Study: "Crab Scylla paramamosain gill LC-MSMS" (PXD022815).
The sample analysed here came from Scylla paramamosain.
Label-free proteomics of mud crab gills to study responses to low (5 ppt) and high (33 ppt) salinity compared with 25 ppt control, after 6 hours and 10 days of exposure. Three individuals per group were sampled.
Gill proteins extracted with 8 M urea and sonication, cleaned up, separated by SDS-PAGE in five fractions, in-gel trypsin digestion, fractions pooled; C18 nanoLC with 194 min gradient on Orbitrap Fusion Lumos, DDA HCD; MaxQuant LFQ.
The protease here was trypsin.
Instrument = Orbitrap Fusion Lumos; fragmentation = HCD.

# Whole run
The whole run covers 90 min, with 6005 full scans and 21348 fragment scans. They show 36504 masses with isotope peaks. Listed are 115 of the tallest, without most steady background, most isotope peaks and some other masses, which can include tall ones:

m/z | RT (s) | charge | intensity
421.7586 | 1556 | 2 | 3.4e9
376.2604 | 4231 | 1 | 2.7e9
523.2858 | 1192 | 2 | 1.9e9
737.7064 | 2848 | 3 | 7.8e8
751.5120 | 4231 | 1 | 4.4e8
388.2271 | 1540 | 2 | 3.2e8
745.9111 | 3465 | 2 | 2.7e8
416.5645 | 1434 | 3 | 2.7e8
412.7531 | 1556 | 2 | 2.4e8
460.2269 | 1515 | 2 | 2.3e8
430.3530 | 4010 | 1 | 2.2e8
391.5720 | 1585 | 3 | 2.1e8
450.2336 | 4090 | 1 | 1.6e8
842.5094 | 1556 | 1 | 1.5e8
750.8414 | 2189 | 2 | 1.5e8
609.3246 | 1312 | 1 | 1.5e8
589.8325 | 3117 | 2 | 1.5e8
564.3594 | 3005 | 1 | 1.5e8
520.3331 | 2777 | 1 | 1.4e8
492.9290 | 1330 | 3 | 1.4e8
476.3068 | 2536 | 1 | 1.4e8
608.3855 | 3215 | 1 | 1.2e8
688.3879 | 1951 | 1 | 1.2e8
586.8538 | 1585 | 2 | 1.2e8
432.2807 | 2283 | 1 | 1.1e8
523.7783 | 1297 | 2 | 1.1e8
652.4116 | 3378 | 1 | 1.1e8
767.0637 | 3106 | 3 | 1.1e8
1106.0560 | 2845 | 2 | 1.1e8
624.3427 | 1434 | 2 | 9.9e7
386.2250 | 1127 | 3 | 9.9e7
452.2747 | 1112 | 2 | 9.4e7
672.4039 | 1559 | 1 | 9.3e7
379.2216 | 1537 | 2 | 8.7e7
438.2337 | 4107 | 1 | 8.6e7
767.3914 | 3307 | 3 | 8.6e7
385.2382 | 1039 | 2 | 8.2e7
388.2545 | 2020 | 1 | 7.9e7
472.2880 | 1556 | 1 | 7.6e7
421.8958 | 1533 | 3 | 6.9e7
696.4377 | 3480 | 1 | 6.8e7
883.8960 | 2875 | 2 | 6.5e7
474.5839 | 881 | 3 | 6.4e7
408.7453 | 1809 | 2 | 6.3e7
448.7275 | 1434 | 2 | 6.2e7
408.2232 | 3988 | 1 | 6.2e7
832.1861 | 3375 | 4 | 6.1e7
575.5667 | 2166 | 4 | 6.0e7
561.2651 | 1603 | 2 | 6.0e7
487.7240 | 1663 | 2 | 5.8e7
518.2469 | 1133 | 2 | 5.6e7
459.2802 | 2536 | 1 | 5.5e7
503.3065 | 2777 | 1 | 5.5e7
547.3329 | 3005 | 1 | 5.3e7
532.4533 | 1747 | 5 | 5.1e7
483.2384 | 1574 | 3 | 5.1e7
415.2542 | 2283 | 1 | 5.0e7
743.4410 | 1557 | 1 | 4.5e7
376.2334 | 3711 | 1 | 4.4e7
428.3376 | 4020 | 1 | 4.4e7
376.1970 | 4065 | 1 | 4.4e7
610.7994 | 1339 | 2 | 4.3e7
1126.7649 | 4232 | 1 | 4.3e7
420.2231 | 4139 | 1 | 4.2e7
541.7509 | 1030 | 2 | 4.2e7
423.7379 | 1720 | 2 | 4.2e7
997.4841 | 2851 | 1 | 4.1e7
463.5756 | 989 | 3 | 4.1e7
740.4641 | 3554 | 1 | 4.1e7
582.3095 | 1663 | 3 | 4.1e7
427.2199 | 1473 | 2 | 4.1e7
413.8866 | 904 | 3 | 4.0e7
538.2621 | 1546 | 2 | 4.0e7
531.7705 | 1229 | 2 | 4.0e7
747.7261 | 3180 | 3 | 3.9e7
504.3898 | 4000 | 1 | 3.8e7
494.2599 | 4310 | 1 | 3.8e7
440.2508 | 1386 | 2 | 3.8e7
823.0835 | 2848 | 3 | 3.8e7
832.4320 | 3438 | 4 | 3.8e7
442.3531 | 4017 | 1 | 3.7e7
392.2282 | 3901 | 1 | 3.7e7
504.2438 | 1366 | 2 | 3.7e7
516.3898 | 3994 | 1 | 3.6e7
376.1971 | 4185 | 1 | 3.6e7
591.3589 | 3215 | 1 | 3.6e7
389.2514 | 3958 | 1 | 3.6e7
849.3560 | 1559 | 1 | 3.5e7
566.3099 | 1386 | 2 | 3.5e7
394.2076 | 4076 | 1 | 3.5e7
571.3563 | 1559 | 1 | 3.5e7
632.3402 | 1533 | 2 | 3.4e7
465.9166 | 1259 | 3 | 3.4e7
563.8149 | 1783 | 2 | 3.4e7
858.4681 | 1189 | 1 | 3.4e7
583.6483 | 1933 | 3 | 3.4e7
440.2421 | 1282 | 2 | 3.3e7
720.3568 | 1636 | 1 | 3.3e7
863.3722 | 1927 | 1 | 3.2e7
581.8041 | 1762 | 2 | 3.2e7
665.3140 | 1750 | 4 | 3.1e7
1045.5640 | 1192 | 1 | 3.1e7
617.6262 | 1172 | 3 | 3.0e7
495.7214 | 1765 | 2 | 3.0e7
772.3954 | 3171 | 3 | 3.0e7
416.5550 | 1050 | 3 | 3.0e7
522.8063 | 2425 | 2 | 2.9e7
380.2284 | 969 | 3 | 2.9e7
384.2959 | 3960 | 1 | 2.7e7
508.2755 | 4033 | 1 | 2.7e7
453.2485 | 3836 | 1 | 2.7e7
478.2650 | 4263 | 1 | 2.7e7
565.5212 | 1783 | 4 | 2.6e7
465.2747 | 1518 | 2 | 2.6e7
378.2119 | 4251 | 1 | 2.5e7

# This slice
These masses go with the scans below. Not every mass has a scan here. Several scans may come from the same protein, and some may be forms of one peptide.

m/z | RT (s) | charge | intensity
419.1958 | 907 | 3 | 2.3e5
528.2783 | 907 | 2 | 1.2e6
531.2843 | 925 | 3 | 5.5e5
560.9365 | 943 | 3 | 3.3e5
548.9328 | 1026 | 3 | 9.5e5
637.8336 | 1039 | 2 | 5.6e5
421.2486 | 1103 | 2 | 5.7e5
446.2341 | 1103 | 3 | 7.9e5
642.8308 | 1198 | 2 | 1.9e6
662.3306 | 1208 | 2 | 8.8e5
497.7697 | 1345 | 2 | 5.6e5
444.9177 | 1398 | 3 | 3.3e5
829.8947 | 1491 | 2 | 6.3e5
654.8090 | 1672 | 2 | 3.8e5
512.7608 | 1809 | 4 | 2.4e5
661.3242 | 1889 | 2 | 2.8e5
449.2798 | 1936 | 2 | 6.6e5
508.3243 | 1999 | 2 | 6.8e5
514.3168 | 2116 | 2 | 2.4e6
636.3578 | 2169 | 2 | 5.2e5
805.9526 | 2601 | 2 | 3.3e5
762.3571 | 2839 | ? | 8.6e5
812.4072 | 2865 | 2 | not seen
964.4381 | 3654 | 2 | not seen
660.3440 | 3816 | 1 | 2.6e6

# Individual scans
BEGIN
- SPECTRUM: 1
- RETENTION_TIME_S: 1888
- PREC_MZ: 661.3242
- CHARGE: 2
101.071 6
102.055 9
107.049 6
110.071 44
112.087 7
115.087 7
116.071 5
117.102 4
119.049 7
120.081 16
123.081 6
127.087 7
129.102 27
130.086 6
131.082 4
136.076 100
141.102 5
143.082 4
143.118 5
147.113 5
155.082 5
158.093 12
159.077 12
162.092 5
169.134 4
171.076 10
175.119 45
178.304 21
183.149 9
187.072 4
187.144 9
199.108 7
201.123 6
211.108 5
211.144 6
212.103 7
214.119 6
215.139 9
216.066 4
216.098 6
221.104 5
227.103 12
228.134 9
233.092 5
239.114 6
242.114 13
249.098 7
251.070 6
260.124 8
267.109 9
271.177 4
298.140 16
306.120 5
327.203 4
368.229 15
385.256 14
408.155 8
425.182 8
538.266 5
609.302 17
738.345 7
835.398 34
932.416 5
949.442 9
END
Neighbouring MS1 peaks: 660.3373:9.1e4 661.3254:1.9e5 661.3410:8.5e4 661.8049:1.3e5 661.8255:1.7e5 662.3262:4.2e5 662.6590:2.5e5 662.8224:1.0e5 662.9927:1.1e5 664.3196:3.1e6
Ion assignments: [(175.119, "y1"), (835.398, "y7"), (609.302, "y5"), (298.140, "internal PEA"), (242.114, "b3-H2O"), (158.093, "y1-NH3"), (159.077, "b2"), (949.442, "y8"), (102.055, "E immonium"), (260.124, "b3"), (408.155, "y3-NH3"), (425.182, "y3"), (738.345, "y6"), (112.087, "R-NH3 immonium"), (538.266, "y4"), (932.416, "y8-NH3"), (131.082, "a2")]
Call: TGTLNPEALSM[+31.9898]R - highly likely

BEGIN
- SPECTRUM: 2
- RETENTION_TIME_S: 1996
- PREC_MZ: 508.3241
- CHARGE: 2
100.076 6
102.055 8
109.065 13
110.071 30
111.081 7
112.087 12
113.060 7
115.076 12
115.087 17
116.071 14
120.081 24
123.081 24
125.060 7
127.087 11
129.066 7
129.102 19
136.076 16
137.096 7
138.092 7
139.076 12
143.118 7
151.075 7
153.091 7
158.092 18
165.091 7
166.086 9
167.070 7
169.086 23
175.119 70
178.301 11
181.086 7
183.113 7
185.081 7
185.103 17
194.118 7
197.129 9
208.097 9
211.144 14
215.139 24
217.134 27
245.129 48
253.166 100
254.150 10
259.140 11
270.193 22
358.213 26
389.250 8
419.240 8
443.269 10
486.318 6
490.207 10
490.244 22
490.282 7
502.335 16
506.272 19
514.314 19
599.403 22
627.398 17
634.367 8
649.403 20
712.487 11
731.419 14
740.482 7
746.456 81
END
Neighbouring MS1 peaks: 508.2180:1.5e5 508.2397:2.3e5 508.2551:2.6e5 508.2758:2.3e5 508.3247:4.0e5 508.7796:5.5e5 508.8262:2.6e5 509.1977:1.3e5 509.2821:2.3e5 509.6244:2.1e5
Ion assignments: [(253.166, "b2-NH3"), (746.456, "y6"), (175.119, "y1"), (358.213, "internal PFI"), (120.081, "F immonium"), (599.403, "a5"), (270.193, "b2"), (649.403, "y5"), (514.314, "b4"), (158.092, "y1-NH3"), (627.398, "b5"), (502.335, "y4"), (112.087, "R-NH3 immonium"), (712.487, "a6"), (259.140, "y2-NH3"), (443.269, "y7-NH3++"), (389.250, "y3"), (740.482, "b6"), (486.318, "a4")]
Call: LRPFILTR - almost certain

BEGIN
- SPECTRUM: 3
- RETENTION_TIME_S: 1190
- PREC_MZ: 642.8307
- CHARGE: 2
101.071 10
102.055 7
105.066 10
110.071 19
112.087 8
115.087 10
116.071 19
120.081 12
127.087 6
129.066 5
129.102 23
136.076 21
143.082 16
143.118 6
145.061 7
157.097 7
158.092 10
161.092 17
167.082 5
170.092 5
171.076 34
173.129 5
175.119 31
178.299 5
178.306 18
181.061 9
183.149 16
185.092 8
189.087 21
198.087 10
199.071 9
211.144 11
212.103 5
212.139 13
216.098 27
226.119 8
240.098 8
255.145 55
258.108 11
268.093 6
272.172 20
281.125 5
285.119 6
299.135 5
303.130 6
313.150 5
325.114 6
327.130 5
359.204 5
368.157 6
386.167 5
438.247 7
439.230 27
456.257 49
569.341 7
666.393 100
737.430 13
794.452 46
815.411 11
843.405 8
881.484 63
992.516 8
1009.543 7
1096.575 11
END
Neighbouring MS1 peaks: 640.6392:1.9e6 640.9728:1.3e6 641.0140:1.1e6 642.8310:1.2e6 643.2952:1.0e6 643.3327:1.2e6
Ion assignments: [(666.393, "y6"), (881.484, "y9"), (255.145, "y2-NH3"), (456.257, "y4"), (794.452, "y8"), (171.076, "b2-H2O"), (175.119, "y1"), (439.230, "y4-NH3"), (216.098, "internal SQ"), (189.087, "b2"), (272.172, "y2"), (161.092, "a2"), (183.149, "internal PL-CO"), (737.430, "y7"), (258.108, "b3-H2O"), (1096.575, "y11"), (211.144, "internal PL"), (198.087, "internal SQ-H2O"), (101.071, "Q immonium"), (158.092, "y1-NH3"), (226.119, "internal GAP"), (992.516, "y10-NH3"), (112.087, "R-NH3 immonium"), (185.092, "internal PS"), (438.247, "y4-H2O"), (569.341, "y5"), (145.061, "internal SG"), (1009.543, "y10"), (157.097, "internal PS-CO"), (285.119, "internal SQS-H2O"), (303.130, "internal SQS"), (167.082, "internal PS-H2O"), (386.167, "b4-H2O"), (313.150, "internal SGAP"), (359.204, "y3"), (129.066, "internal GA")]
Call: STSQSGAPLPSPR - almost certain

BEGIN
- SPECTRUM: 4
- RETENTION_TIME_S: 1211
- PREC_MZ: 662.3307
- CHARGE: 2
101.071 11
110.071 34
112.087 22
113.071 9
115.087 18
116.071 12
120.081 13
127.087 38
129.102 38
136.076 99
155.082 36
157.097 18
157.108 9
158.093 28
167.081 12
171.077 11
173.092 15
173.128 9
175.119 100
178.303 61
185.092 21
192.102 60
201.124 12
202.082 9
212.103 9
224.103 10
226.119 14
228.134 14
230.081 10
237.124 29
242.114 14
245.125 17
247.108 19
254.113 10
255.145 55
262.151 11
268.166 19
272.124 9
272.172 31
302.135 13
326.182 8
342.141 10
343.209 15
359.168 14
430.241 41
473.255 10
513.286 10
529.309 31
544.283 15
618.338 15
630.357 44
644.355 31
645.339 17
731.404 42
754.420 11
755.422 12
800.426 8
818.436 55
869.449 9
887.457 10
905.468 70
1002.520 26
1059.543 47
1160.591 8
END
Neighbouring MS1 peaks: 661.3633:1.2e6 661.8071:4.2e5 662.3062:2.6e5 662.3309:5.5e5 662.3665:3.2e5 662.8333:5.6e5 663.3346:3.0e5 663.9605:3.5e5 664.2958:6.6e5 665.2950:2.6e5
Ion assignments: [(175.119, "y1"), (136.076, "Y immonium"), (905.468, "y9"), (255.145, "y2-NH3"), (818.436, "y8"), (1059.543, "y11"), (630.357, "y6"), (731.404, "y7"), (430.241, "y4"), (127.087, "internal GP-CO"), (155.082, "internal GP"), (529.309, "y5"), (272.172, "y2"), (237.124, "a2"), (158.093, "y1-NH3"), (1002.520, "y10"), (112.087, "R-NH3 immonium"), (185.092, "internal PS"), (247.108, "b2-H2O"), (157.097, "internal PS-CO"), (343.209, "y3"), (242.114, "internal GPS"), (167.081, "internal PS-H2O"), (201.124, "internal TV"), (254.113, "internal PSS-H2O"), (224.103, "internal GPS-H2O"), (887.457, "y9-H2O"), (173.128, "internal TV-CO"), (272.124, "internal PSS"), (157.108, "y1-H2O"), (326.182, "y3-NH3"), (800.426, "y8-H2O"), (1160.591, "y12")]
Call: YTGPSSTTVSAPR - almost certain

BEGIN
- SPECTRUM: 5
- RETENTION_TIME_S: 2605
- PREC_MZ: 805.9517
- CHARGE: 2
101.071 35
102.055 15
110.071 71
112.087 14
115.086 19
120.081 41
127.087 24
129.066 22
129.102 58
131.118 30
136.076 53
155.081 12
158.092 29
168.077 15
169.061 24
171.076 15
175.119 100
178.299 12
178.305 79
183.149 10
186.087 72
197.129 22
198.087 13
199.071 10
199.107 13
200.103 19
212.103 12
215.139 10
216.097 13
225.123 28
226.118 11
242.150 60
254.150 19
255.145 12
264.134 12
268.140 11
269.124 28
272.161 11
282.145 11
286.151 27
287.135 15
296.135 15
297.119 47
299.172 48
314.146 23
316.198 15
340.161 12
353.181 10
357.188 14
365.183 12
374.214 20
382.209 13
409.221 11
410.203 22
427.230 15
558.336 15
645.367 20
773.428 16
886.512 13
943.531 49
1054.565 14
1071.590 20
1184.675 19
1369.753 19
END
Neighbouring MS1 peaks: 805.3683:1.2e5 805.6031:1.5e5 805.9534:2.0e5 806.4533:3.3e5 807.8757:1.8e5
Ion assignments: [(175.119, "y1"), (242.150, "b2"), (943.531, "y9"), (299.172, "b3"), (101.071, "Q immonium"), (158.092, "y1-NH3"), (269.124, "internal QSA-H2O"), (225.123, "b2-NH3"), (286.151, "y2-NH3"), (314.146, "internal QGQ"), (410.203, "b4-NH3"), (374.214, "y3"), (645.367, "y6"), (1071.590, "y10"), (1369.753, "y13"), (1184.675, "y11"), (254.150, "internal SAL-H2O"), (773.428, "y7"), (427.230, "b4"), (558.336, "y5"), (287.135, "internal QSA"), (1054.565, "y10-NH3"), (112.087, "R-NH3 immonium"), (357.188, "y3-NH3"), (886.512, "y8"), (409.221, "b4-H2O"), (272.161, "internal SAL"), (282.145, "b3-NH3")]
Call: IQGQLQGLQSALAQR - almost certain

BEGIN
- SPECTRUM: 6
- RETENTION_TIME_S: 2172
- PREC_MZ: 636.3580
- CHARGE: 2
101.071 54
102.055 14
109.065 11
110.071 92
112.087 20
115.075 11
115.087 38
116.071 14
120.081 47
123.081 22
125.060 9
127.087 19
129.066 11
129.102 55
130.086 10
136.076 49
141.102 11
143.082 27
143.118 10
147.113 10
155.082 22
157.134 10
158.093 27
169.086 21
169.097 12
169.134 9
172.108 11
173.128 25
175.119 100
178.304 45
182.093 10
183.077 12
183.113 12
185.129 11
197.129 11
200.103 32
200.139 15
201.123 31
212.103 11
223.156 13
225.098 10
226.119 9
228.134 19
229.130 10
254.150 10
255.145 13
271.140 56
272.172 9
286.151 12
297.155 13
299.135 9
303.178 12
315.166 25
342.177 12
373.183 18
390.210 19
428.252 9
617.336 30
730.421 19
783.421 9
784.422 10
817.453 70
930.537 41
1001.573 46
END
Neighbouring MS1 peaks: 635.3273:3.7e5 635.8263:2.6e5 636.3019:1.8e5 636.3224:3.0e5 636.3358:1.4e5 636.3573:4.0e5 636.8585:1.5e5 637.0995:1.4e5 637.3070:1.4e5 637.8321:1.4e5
Ion assignments: [(175.119, "y1"), (817.453, "y8"), (271.140, "b3"), (101.071, "Q immonium"), (1001.573, "y10"), (930.537, "y9"), (115.087, "a2"), (617.336, "y6"), (143.082, "b2"), (158.093, "y1-NH3"), (315.166, "internal SIN"), (112.087, "R-NH3 immonium"), (730.421, "y7"), (390.210, "y4"), (373.183, "y4-NH3"), (297.155, "internal SIN-H2O"), (342.177, "b4"), (303.178, "y3"), (286.151, "y3-NH3"), (229.130, "y2-NH3"), (428.252, "internal LSIN")]
Call: AAQALSINISGAR - almost certain

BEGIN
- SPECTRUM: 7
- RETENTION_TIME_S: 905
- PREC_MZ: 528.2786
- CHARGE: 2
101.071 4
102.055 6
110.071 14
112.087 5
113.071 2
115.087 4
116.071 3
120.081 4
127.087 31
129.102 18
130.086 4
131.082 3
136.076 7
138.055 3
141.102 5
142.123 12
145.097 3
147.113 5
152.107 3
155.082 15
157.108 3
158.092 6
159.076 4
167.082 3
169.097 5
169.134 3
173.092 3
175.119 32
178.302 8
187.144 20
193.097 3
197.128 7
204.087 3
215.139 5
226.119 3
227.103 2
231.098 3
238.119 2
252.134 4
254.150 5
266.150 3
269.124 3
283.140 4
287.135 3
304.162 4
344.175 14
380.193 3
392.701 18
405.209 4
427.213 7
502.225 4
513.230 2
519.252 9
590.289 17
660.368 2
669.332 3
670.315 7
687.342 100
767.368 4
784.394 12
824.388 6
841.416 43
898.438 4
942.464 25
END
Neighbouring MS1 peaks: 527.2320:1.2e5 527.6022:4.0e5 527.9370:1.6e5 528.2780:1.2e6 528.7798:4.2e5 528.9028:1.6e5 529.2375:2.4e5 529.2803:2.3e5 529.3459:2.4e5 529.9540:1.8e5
Ion assignments: [(687.342, "y6"), (841.416, "y8"), (175.119, "y1"), (127.087, "internal GP-CO"), (942.464, "y9"), (187.144, "a2"), (392.701, "y7++"), (590.289, "y5"), (155.082, "internal GP"), (344.175, "y6++"), (784.394, "y7"), (519.252, "y4"), (670.315, "y6-NH3"), (197.128, "b2-H2O"), (102.055, "E immonium"), (824.388, "y8-NH3"), (158.092, "y1-NH3"), (215.139, "b2"), (254.150, "b3-H2O"), (169.097, "internal PA"), (112.087, "R-NH3 immonium"), (141.102, "internal PA-CO"), (283.140, "internal PAN"), (159.076, "internal TG"), (502.225, "y4-NH3"), (767.368, "y7-NH3"), (405.209, "y3"), (252.134, "internal GPP"), (304.162, "y2"), (380.193, "internal PPAN"), (266.150, "internal PPA"), (157.108, "y1-H2O"), (287.135, "y2-NH3"), (669.332, "y6-H2O"), (131.082, "internal TG-CO"), (231.098, "internal TE"), (513.230, "internal PANTE")]
Call: ITGPPANTER - almost certain

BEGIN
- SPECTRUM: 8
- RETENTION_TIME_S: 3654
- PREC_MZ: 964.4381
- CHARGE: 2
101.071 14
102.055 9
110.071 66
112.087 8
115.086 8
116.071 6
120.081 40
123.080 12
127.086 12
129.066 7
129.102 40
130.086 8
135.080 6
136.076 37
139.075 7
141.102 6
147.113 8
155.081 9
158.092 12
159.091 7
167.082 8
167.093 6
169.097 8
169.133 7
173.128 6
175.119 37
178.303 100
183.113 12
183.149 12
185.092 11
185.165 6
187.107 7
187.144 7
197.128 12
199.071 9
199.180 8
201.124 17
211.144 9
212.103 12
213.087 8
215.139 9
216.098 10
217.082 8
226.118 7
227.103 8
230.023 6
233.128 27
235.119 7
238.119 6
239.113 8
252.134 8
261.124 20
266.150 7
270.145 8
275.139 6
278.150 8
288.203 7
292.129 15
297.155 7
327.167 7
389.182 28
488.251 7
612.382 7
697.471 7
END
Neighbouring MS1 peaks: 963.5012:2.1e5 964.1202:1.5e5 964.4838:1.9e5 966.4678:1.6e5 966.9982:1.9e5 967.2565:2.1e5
Ion assignments: no ion series assigned
Call: no peptide assigned

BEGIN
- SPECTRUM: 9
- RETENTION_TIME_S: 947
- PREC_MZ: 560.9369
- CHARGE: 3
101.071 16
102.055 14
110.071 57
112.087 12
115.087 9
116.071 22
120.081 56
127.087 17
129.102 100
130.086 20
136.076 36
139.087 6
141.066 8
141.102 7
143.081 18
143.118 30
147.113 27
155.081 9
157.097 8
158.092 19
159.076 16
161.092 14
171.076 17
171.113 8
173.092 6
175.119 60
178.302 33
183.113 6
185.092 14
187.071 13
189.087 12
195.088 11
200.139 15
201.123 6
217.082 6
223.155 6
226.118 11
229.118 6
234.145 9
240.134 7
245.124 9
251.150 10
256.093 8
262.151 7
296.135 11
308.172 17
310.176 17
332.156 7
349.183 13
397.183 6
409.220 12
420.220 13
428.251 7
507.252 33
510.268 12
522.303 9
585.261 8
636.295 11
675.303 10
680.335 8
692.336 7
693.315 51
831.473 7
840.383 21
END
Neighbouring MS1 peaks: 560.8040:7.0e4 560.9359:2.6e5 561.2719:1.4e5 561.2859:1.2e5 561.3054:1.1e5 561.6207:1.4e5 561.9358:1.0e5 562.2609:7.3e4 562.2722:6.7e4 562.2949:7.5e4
Ion assignments: [(175.119, "y1"), (120.081, "F immonium"), (693.315, "y7"), (507.252, "y5"), (840.383, "y8"), (158.092, "y1-NH3"), (101.071, "Q immonium"), (200.139, "b2"), (102.055, "E immonium"), (420.220, "y4"), (349.183, "y3"), (112.087, "R-NH3 immonium"), (636.295, "y6"), (675.303, "y7-H2O"), (245.124, "y2-NH3"), (428.251, "b4"), (332.156, "y3-NH3"), (262.151, "y2"), (183.113, "b2-NH3")]
Call: AKIDGNNQFGESASSR - almost certain

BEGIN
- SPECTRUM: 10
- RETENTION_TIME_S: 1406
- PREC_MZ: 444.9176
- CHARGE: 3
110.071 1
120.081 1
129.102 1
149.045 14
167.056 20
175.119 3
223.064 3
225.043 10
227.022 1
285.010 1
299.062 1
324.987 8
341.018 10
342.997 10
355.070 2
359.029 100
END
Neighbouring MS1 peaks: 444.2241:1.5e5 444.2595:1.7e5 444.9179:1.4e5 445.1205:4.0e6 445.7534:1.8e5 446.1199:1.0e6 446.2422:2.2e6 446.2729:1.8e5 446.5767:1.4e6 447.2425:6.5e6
Ion assignments: [(175.119, "y1"), (120.081, "F immonium")]
Call: RPAVTATGASVFR - about even

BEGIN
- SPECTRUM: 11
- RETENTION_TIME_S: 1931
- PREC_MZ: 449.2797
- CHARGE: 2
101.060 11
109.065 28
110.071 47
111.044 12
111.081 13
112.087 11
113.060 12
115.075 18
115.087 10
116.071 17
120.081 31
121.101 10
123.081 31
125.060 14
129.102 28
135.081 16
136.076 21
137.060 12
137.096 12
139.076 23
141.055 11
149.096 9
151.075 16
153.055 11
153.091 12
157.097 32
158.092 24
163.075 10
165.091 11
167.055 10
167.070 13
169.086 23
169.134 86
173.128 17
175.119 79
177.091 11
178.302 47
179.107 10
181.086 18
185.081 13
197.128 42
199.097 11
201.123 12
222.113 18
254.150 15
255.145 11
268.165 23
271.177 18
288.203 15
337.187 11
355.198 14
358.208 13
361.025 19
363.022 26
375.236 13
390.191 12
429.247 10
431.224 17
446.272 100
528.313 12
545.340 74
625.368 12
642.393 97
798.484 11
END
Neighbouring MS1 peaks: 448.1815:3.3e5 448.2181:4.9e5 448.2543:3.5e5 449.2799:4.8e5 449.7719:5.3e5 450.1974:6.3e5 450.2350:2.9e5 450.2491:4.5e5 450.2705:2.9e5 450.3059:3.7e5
Ion assignments: [(446.272, "y4"), (642.393, "y6"), (175.119, "y1"), (545.340, "y5"), (157.097, "b2"), (129.102, "a2"), (158.092, "y1-NH3"), (268.165, "internal PVA"), (271.177, "y2-NH3"), (288.203, "y2"), (254.150, "internal GVP"), (355.198, "internal PVAS"), (358.208, "y3-NH3"), (375.236, "y3"), (528.313, "y5-NH3"), (625.368, "y6-NH3"), (112.087, "R-NH3 immonium"), (798.484, "y8"), (429.247, "y4-NH3")]
Call: VGVPVASLR - almost certain

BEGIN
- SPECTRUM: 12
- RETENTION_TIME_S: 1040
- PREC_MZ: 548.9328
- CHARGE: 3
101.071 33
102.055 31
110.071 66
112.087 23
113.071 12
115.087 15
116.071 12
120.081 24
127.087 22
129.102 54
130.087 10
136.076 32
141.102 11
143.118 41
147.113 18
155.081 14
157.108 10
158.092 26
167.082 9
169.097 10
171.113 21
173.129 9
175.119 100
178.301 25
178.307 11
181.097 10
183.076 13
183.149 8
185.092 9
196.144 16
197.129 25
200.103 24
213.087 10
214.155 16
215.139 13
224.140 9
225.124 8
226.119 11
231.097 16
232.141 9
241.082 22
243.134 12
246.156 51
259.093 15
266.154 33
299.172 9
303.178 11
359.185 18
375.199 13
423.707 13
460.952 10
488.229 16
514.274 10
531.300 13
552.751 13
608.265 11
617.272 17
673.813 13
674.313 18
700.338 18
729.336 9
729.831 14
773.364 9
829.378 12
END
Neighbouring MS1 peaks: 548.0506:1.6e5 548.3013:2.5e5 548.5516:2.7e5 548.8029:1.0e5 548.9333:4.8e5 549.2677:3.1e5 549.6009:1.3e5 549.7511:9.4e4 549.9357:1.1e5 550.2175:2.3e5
Ion assignments: [(175.119, "y1"), (246.156, "y2"), (143.118, "a2"), (101.071, "Q immonium"), (266.154, "y4++"), (102.055, "E immonium"), (158.092, "y1-NH3"), (112.087, "R-NH3 immonium"), (171.113, "b2"), (674.313, "y11++ isotope"), (700.338, "y6-NH3"), (359.185, "y6++"), (617.272, "y10++"), (488.229, "y8++"), (729.831, "y12-NH3++ isotope"), (552.751, "y9++"), (673.813, "y11++"), (375.199, "y3"), (423.707, "y7++"), (531.300, "y4"), (829.378, "y7-NH3"), (608.265, "y10-H2O++"), (514.274, "y4-NH3"), (157.108, "y1-H2O"), (299.172, "b3"), (773.364, "y13++"), (729.336, "y12-NH3++")]
Call: VAQLEEEEADREAR - almost certain

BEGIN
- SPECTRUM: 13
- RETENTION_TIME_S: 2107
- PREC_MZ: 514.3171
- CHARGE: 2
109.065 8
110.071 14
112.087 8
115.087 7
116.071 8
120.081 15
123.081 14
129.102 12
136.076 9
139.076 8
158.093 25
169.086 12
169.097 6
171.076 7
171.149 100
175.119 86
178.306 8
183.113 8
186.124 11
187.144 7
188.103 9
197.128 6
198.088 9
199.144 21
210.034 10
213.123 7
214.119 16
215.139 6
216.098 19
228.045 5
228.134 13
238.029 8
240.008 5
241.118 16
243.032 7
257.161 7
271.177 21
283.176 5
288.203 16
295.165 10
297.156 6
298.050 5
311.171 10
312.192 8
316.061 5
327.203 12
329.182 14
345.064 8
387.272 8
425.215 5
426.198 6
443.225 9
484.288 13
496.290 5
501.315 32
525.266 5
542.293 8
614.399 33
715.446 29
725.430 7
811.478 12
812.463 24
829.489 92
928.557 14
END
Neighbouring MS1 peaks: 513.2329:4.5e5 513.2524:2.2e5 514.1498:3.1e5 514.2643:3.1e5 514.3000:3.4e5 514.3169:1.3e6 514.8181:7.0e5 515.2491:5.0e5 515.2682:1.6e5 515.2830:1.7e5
Ion assignments: [(171.149, "a2"), (829.489, "y7"), (175.119, "y1"), (614.399, "y5"), (501.315, "y4"), (715.446, "y6"), (158.093, "y1-NH3"), (812.463, "y7-NH3"), (199.144, "b2"), (271.177, "y2-NH3"), (216.098, "internal NT"), (214.119, "internal VN"), (288.203, "y2"), (928.557, "y8"), (329.182, "internal NTL"), (228.134, "internal LN"), (484.288, "y4-NH3"), (327.203, "internal LNV"), (811.478, "y7-H2O"), (186.124, "internal VN-CO"), (311.171, "internal NTL-H2O"), (198.088, "internal NT-H2O"), (188.103, "internal NT-CO"), (443.225, "internal NTLN"), (387.272, "y3"), (112.087, "R-NH3 immonium"), (187.144, "internal TL-CO"), (197.128, "internal TL-H2O"), (215.139, "internal TL")]
Call: VVNTLNVLR - almost certain

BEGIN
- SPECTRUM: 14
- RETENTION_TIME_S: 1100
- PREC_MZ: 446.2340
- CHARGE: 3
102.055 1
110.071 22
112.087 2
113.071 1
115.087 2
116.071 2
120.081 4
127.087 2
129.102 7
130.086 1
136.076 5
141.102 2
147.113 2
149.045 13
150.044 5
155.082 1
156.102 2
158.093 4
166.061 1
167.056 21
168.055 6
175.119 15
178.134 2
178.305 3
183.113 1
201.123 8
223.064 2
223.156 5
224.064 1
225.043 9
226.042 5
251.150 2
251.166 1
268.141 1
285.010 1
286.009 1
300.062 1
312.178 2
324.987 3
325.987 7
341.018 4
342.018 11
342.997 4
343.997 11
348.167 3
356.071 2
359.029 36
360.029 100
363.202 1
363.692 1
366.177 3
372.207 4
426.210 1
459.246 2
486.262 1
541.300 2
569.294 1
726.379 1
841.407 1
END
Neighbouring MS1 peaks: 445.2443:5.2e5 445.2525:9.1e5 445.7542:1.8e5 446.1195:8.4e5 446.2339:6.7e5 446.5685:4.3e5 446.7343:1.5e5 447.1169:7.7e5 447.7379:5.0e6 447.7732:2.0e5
Ion assignments: [(110.071, "H immonium"), (175.119, "y1"), (201.123, "a2"), (372.207, "y5++"), (120.081, "F immonium"), (158.093, "y1-NH3"), (348.167, "b3-H2O"), (366.177, "b3"), (112.087, "R-NH3 immonium"), (459.246, "y3"), (312.178, "y2"), (363.692, "y5-NH3++"), (841.407, "y6-NH3"), (726.379, "y5-NH3"), (486.262, "y7++")]
Call: DIHIDQRFHR - almost certain

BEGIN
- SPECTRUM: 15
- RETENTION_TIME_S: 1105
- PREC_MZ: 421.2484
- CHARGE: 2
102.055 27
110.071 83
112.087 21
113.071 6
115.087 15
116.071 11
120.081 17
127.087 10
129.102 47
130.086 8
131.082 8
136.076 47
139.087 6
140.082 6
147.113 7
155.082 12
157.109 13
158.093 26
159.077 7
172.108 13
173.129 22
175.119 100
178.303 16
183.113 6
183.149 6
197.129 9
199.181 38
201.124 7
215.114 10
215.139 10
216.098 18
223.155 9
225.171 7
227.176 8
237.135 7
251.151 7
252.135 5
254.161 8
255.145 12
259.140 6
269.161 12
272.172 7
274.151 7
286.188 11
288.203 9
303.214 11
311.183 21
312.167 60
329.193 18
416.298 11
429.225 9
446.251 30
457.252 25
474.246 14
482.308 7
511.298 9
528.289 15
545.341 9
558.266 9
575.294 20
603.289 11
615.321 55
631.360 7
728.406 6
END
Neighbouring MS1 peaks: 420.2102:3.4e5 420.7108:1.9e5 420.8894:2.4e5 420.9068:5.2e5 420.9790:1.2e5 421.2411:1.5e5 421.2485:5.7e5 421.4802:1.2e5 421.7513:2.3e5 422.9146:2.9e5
Ion assignments: [(175.119, "y1"), (312.167, "y3-NH3"), (615.321, "y7"), (199.181, "a2"), (158.093, "y1-NH3"), (457.252, "y5"), (112.087, "R-NH3 immonium"), (311.183, "y3-H2O"), (216.098, "internal SAG"), (329.193, "y3"), (528.289, "y6"), (157.109, "y1-H2O"), (215.114, "y2-NH3"), (227.176, "b2"), (728.406, "y8")]
Call: LLSAGAPGR - almost certain

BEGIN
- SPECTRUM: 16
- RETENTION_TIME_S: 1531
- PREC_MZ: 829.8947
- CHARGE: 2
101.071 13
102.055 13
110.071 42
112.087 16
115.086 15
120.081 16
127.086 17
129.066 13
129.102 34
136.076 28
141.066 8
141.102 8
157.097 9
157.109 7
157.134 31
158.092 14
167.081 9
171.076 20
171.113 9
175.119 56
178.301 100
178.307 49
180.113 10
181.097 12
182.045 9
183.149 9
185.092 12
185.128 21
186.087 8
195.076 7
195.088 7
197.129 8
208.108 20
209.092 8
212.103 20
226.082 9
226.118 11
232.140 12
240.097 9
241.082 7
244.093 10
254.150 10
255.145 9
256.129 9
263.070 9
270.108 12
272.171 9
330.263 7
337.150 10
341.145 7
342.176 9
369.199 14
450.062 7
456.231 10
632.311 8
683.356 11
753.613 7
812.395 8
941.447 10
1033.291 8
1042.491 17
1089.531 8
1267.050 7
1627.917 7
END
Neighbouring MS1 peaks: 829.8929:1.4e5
Ion assignments: [(175.119, "y1"), (110.071, "H immonium"), (157.134, "a2"), (185.128, "b2"), (1042.491, "y9"), (112.087, "R-NH3 immonium"), (369.199, "y3"), (158.092, "y1-NH3"), (102.055, "E immonium"), (232.140, "y2"), (683.356, "y6"), (456.231, "y4"), (941.447, "y8"), (812.395, "y7"), (157.109, "y1-H2O")]
Call: ALADM[+15.9949]VTEENLSHGR - almost certain

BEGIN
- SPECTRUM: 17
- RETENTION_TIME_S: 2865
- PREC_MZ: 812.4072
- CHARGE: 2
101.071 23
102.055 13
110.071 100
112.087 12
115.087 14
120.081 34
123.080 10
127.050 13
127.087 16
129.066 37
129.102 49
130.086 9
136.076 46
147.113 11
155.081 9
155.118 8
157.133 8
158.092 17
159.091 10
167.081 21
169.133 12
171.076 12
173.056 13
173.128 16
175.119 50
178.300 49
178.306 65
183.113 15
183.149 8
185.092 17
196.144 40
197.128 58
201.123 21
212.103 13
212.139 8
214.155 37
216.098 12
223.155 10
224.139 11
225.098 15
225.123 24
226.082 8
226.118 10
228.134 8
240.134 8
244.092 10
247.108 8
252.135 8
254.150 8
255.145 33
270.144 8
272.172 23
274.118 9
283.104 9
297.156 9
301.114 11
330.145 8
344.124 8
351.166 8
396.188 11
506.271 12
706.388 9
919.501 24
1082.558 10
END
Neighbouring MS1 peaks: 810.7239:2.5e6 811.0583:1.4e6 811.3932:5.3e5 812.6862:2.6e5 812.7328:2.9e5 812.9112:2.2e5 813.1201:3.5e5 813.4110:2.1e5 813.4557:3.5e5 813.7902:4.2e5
Ion assignments: [(175.119, "y1"), (136.076, "Y immonium"), (214.155, "a2"), (120.081, "F immonium"), (255.145, "y2-NH3"), (919.501, "y9"), (225.123, "b2-NH3"), (101.071, "a1"), (272.172, "y2"), (158.092, "y1-NH3"), (112.087, "R-NH3 immonium"), (506.271, "y4"), (396.188, "b4-H2O"), (224.139, "b2-H2O"), (301.114, "internal GDQ"), (1082.558, "y10"), (706.388, "y6")]
Call: QIGDQYGGVTVSFPR - highly likely

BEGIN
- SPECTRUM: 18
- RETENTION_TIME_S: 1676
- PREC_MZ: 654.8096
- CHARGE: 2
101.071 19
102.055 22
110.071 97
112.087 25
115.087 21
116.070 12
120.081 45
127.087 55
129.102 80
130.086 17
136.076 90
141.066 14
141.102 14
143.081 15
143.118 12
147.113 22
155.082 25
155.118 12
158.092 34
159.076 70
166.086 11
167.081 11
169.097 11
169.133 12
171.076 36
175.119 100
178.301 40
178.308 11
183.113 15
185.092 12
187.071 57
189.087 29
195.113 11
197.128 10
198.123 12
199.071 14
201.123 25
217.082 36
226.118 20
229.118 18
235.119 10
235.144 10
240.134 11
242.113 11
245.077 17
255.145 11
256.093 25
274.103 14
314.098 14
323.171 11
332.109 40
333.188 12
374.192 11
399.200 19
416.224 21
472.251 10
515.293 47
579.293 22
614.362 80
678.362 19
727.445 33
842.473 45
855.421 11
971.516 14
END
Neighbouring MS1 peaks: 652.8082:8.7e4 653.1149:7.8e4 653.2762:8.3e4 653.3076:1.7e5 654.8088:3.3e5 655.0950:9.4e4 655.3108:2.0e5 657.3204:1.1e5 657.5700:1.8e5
Ion assignments: [(175.119, "y1"), (614.362, "y6-CH4SO"), (159.076, "a2"), (187.071, "b2"), (515.293, "y5-CH4SO"), (842.473, "y8-CH4SO"), (332.109, "internal SED"), (158.092, "y1-NH3"), (727.445, "y7-CH4SO"), (112.087, "R-NH3 immonium"), (256.093, "b3-H2O"), (102.055, "E immonium"), (579.293, "y5"), (416.224, "y4-CH4SO"), (678.362, "y6"), (274.103, "b3"), (314.098, "internal SED-H2O"), (971.516, "y9-CH4SO"), (333.188, "y3")]
Call: DASEDIVVM[+15.9949]GTR - almost certain

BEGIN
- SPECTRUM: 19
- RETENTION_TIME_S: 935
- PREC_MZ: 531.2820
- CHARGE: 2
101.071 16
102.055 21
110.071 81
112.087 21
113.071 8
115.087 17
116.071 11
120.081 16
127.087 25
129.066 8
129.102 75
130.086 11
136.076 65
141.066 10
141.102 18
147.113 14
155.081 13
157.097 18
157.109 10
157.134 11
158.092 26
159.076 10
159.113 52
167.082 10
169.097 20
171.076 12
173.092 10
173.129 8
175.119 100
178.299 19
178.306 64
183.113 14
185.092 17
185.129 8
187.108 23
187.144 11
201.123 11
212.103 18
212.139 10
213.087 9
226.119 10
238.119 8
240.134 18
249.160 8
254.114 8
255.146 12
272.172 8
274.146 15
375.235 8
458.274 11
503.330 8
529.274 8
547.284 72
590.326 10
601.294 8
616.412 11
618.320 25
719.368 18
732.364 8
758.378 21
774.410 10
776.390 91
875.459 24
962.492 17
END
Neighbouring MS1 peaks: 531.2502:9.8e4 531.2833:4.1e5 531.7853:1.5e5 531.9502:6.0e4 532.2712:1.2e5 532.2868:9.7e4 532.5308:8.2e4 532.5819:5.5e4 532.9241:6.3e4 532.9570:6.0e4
Ion assignments: no ion series assigned
Call: none found

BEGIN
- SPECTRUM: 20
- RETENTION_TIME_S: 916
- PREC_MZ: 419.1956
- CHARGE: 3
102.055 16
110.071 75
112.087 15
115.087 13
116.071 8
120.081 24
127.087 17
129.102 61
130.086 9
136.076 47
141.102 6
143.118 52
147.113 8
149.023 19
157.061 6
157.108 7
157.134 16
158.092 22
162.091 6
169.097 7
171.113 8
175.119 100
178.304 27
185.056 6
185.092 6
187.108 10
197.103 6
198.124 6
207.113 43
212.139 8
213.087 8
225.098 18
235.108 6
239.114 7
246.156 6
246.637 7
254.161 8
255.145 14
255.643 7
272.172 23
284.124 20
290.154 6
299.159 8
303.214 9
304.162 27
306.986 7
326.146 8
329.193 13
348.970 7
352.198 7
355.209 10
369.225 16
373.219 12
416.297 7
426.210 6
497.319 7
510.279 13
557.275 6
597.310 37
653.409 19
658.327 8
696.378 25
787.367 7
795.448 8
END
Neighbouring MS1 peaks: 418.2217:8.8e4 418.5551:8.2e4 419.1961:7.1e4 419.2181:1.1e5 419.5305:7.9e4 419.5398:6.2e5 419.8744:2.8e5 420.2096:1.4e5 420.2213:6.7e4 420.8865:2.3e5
Ion assignments: [(175.119, "y1"), (110.071, "H immonium"), (136.076, "Y immonium"), (207.113, "a2"), (120.081, "F immonium"), (158.092, "y1-NH3"), (102.055, "E immonium"), (112.087, "R-NH3 immonium"), (658.327, "y6"), (157.108, "y1-H2O"), (787.367, "y7"), (246.156, "y2"), (235.108, "b2"), (557.275, "y5")]
Call: SFAYETSSHAR - more likely than not

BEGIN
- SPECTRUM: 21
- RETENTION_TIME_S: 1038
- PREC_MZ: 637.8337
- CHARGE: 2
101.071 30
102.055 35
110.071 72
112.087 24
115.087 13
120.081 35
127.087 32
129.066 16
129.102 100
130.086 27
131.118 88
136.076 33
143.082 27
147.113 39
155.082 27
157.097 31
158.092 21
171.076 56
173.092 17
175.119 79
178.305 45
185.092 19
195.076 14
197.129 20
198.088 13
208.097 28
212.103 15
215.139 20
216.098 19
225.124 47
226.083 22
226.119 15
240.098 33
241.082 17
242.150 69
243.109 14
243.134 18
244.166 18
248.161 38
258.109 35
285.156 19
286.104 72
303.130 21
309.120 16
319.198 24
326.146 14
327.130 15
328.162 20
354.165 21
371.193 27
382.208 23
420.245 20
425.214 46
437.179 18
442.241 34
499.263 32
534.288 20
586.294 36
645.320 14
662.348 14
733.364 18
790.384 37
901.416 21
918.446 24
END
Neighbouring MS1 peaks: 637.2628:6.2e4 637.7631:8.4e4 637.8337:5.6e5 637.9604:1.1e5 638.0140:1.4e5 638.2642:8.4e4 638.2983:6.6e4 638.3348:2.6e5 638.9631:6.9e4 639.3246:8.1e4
Ion assignments: [(129.102, "y1-H2O"), (242.150, "b2"), (225.124, "b2-NH3"), (147.113, "y1"), (248.161, "y2"), (102.055, "E immonium"), (101.071, "Q immonium"), (130.086, "y1-NH3"), (371.193, "b3"), (319.198, "y3"), (354.165, "b3-NH3"), (420.245, "y4"), (534.288, "y5"), (645.320, "y6-NH3"), (662.348, "y6")]
Call: LQELEQNTATK - almost certain

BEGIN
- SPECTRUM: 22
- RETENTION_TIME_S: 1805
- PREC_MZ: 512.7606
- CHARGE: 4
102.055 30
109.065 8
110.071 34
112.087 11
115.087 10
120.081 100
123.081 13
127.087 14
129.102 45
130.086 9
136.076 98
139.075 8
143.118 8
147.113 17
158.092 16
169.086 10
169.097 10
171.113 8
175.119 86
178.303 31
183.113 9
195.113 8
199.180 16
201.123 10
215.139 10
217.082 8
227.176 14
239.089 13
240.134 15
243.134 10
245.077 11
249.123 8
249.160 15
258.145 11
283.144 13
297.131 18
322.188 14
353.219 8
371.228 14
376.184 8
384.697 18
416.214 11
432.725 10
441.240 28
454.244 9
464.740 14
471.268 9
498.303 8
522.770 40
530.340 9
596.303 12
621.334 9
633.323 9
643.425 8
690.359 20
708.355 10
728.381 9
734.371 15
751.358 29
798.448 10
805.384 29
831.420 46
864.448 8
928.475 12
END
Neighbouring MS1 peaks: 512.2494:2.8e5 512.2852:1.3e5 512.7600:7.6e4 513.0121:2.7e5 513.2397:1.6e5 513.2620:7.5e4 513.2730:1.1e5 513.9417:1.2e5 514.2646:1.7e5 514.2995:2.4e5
Ion assignments: [(120.081, "F immonium"), (136.076, "Y immonium"), (175.119, "y1"), (522.770, "y8++"), (110.071, "H immonium"), (102.055, "E immonium"), (751.358, "y6-NH3"), (441.240, "y7++"), (384.697, "y6++"), (158.092, "y1-NH3"), (199.180, "internal LL-CO"), (240.134, "b2-H2O"), (227.176, "internal LL"), (371.228, "b3"), (596.303, "y9++"), (258.145, "b2"), (245.077, "internal ED"), (112.087, "R-NH3 immonium"), (215.139, "internal EL-CO"), (432.725, "y7-NH3++"), (243.134, "internal EL"), (728.381, "b6"), (143.118, "internal IG-CO"), (353.219, "b3-H2O"), (376.184, "y6-NH3++"), (171.113, "internal IG"), (864.448, "y7-NH3"), (217.082, "internal ED-CO")]
Call: KELLEDEFYIGNRHER - almost certain

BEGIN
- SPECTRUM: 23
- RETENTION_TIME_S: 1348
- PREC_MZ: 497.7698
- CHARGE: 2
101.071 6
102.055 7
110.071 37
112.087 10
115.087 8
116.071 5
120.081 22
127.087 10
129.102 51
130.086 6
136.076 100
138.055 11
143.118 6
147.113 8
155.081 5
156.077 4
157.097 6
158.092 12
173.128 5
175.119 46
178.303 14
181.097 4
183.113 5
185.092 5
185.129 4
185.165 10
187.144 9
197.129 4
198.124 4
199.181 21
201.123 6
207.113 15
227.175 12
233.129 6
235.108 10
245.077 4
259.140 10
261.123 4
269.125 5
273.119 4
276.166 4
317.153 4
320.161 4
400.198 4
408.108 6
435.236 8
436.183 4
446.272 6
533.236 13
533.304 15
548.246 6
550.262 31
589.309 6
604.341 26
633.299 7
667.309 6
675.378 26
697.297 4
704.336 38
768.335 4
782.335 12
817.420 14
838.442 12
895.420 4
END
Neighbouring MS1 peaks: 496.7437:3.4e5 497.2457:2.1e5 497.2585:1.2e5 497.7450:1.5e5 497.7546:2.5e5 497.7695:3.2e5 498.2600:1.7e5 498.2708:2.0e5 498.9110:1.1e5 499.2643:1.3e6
Ion assignments: [(136.076, "Y immonium"), (129.102, "a2"), (175.119, "y1"), (604.341, "y6"), (675.378, "y7"), (207.113, "internal YA-CO"), (533.304, "y5"), (838.442, "y8"), (158.092, "y1-NH3"), (259.140, "y2-NH3"), (235.108, "internal YA"), (112.087, "R-NH3 immonium"), (446.272, "y4"), (157.097, "b2"), (320.161, "b3"), (276.166, "y2")]
Call: GVYAASGLTR - almost certain

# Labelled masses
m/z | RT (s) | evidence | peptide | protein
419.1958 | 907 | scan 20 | SFAYETSSHAR (uncertain) | Cuticle protein (A0AAW0SM22), if the peptide is right
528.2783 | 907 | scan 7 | ITGPPANTER | K Homology domain-containing protein (A0AAW0TCQ9)
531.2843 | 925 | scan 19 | unknown | -
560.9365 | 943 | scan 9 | AKIDGNNQFGESASSR | K Homology domain-containing protein (A0AAW0TCQ9)
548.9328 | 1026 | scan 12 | VAQLEEEEADREAR | K Homology domain-containing protein (A0AAW0TCQ9)
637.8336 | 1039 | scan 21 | LQELEQNTATK | K Homology domain-containing protein (A0AAW0TCQ9)
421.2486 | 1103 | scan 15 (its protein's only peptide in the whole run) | LLSAGAPGR | Condensation domain-containing protein (A0AAW0V1J0) (rests on one peptide)
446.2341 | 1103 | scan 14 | DIHIDQRFHR | K Homology domain-containing protein (A0AAW0TCQ9)
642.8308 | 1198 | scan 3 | STSQSGAPLPSPR | Clip domain-containing protein (A0AAW0TZ98)
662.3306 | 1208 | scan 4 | YTGPSSTTVSAPR | Neutral alpha-glucosidase AB (A0AAW0TTS5)
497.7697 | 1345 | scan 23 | GVYAASGLTR | SMB domain-containing protein (A0AAW0V5N7)
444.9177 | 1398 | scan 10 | RPAVTATGASVFR (uncertain) | Cuticle protein (A0AAW0SM22), if the peptide is right
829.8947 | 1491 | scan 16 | ALADM[+15.9949]VTEENLSHGR | Malic enzyme (A0AAW0SV84)
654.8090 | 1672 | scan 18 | DASEDIVVM[+15.9949]GTR | K Homology domain-containing protein (A0AAW0TCQ9)
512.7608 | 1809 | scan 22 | KELLEDEFYIGNRHER | Malic enzyme (A0AAW0SV84)
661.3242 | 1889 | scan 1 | TGTLNPEALSM[+31.9898]R | SMB domain-containing protein (A0AAW0V5N7)
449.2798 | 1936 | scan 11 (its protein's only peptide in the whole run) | VGVPVASLR | Small ubiquitin-related modifier (E3UTM7) (rests on one peptide)
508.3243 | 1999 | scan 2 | LRPFILTR | Neutral alpha-glucosidase AB (A0AAW0TTS5)
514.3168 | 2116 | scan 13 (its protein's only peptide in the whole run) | VVNTLNVLR | PLAC domain-containing protein (A0AAW0TD79) (rests on one peptide)
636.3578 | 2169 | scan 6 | AAQALSINISGAR | T-complex protein 1 subunit zeta (A0AAW0UQW5)
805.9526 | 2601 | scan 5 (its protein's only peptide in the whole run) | IQGQLQGLQSALAQR | MICOS complex subunit MIC60 (A0AAW0SUN8) (rests on one peptide)
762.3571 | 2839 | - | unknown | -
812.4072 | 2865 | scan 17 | QIGDQYGGVTVSFPR | K Homology domain-containing protein (A0AAW0TCQ9)
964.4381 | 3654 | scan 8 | unknown | -
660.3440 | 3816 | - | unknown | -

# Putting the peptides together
- Scans 1 and 23: 2 peptides of SMB domain-containing protein (O3P69_007354, A0AAW0V5N7). These scans cover residues 188-199 and 384-393 of its 486 residues.
- Scans 2 and 4: 2 peptides of Neutral alpha-glucosidase AB (O3P69_017095, A0AAW0TTS5). These scans cover residues 567-574 and 755-767 of its 918 residues.
- Scans 7, 9, 12, 14, 17, 18 and 21: 7 peptides of K Homology domain-containing protein (O3P69_014483, A0AAW0TCQ9). These scans cover residues 164-179, 250-260, 268-279, 587-596, 905-919, 1091-1100 and 1109-1122 of its 1354 residues.
- Scans 16 and 22: 2 peptides of Malic enzyme (O3P69_009374, A0AAW0SV84). These scans cover residues 234-249 and 519-533 of its 607 residues.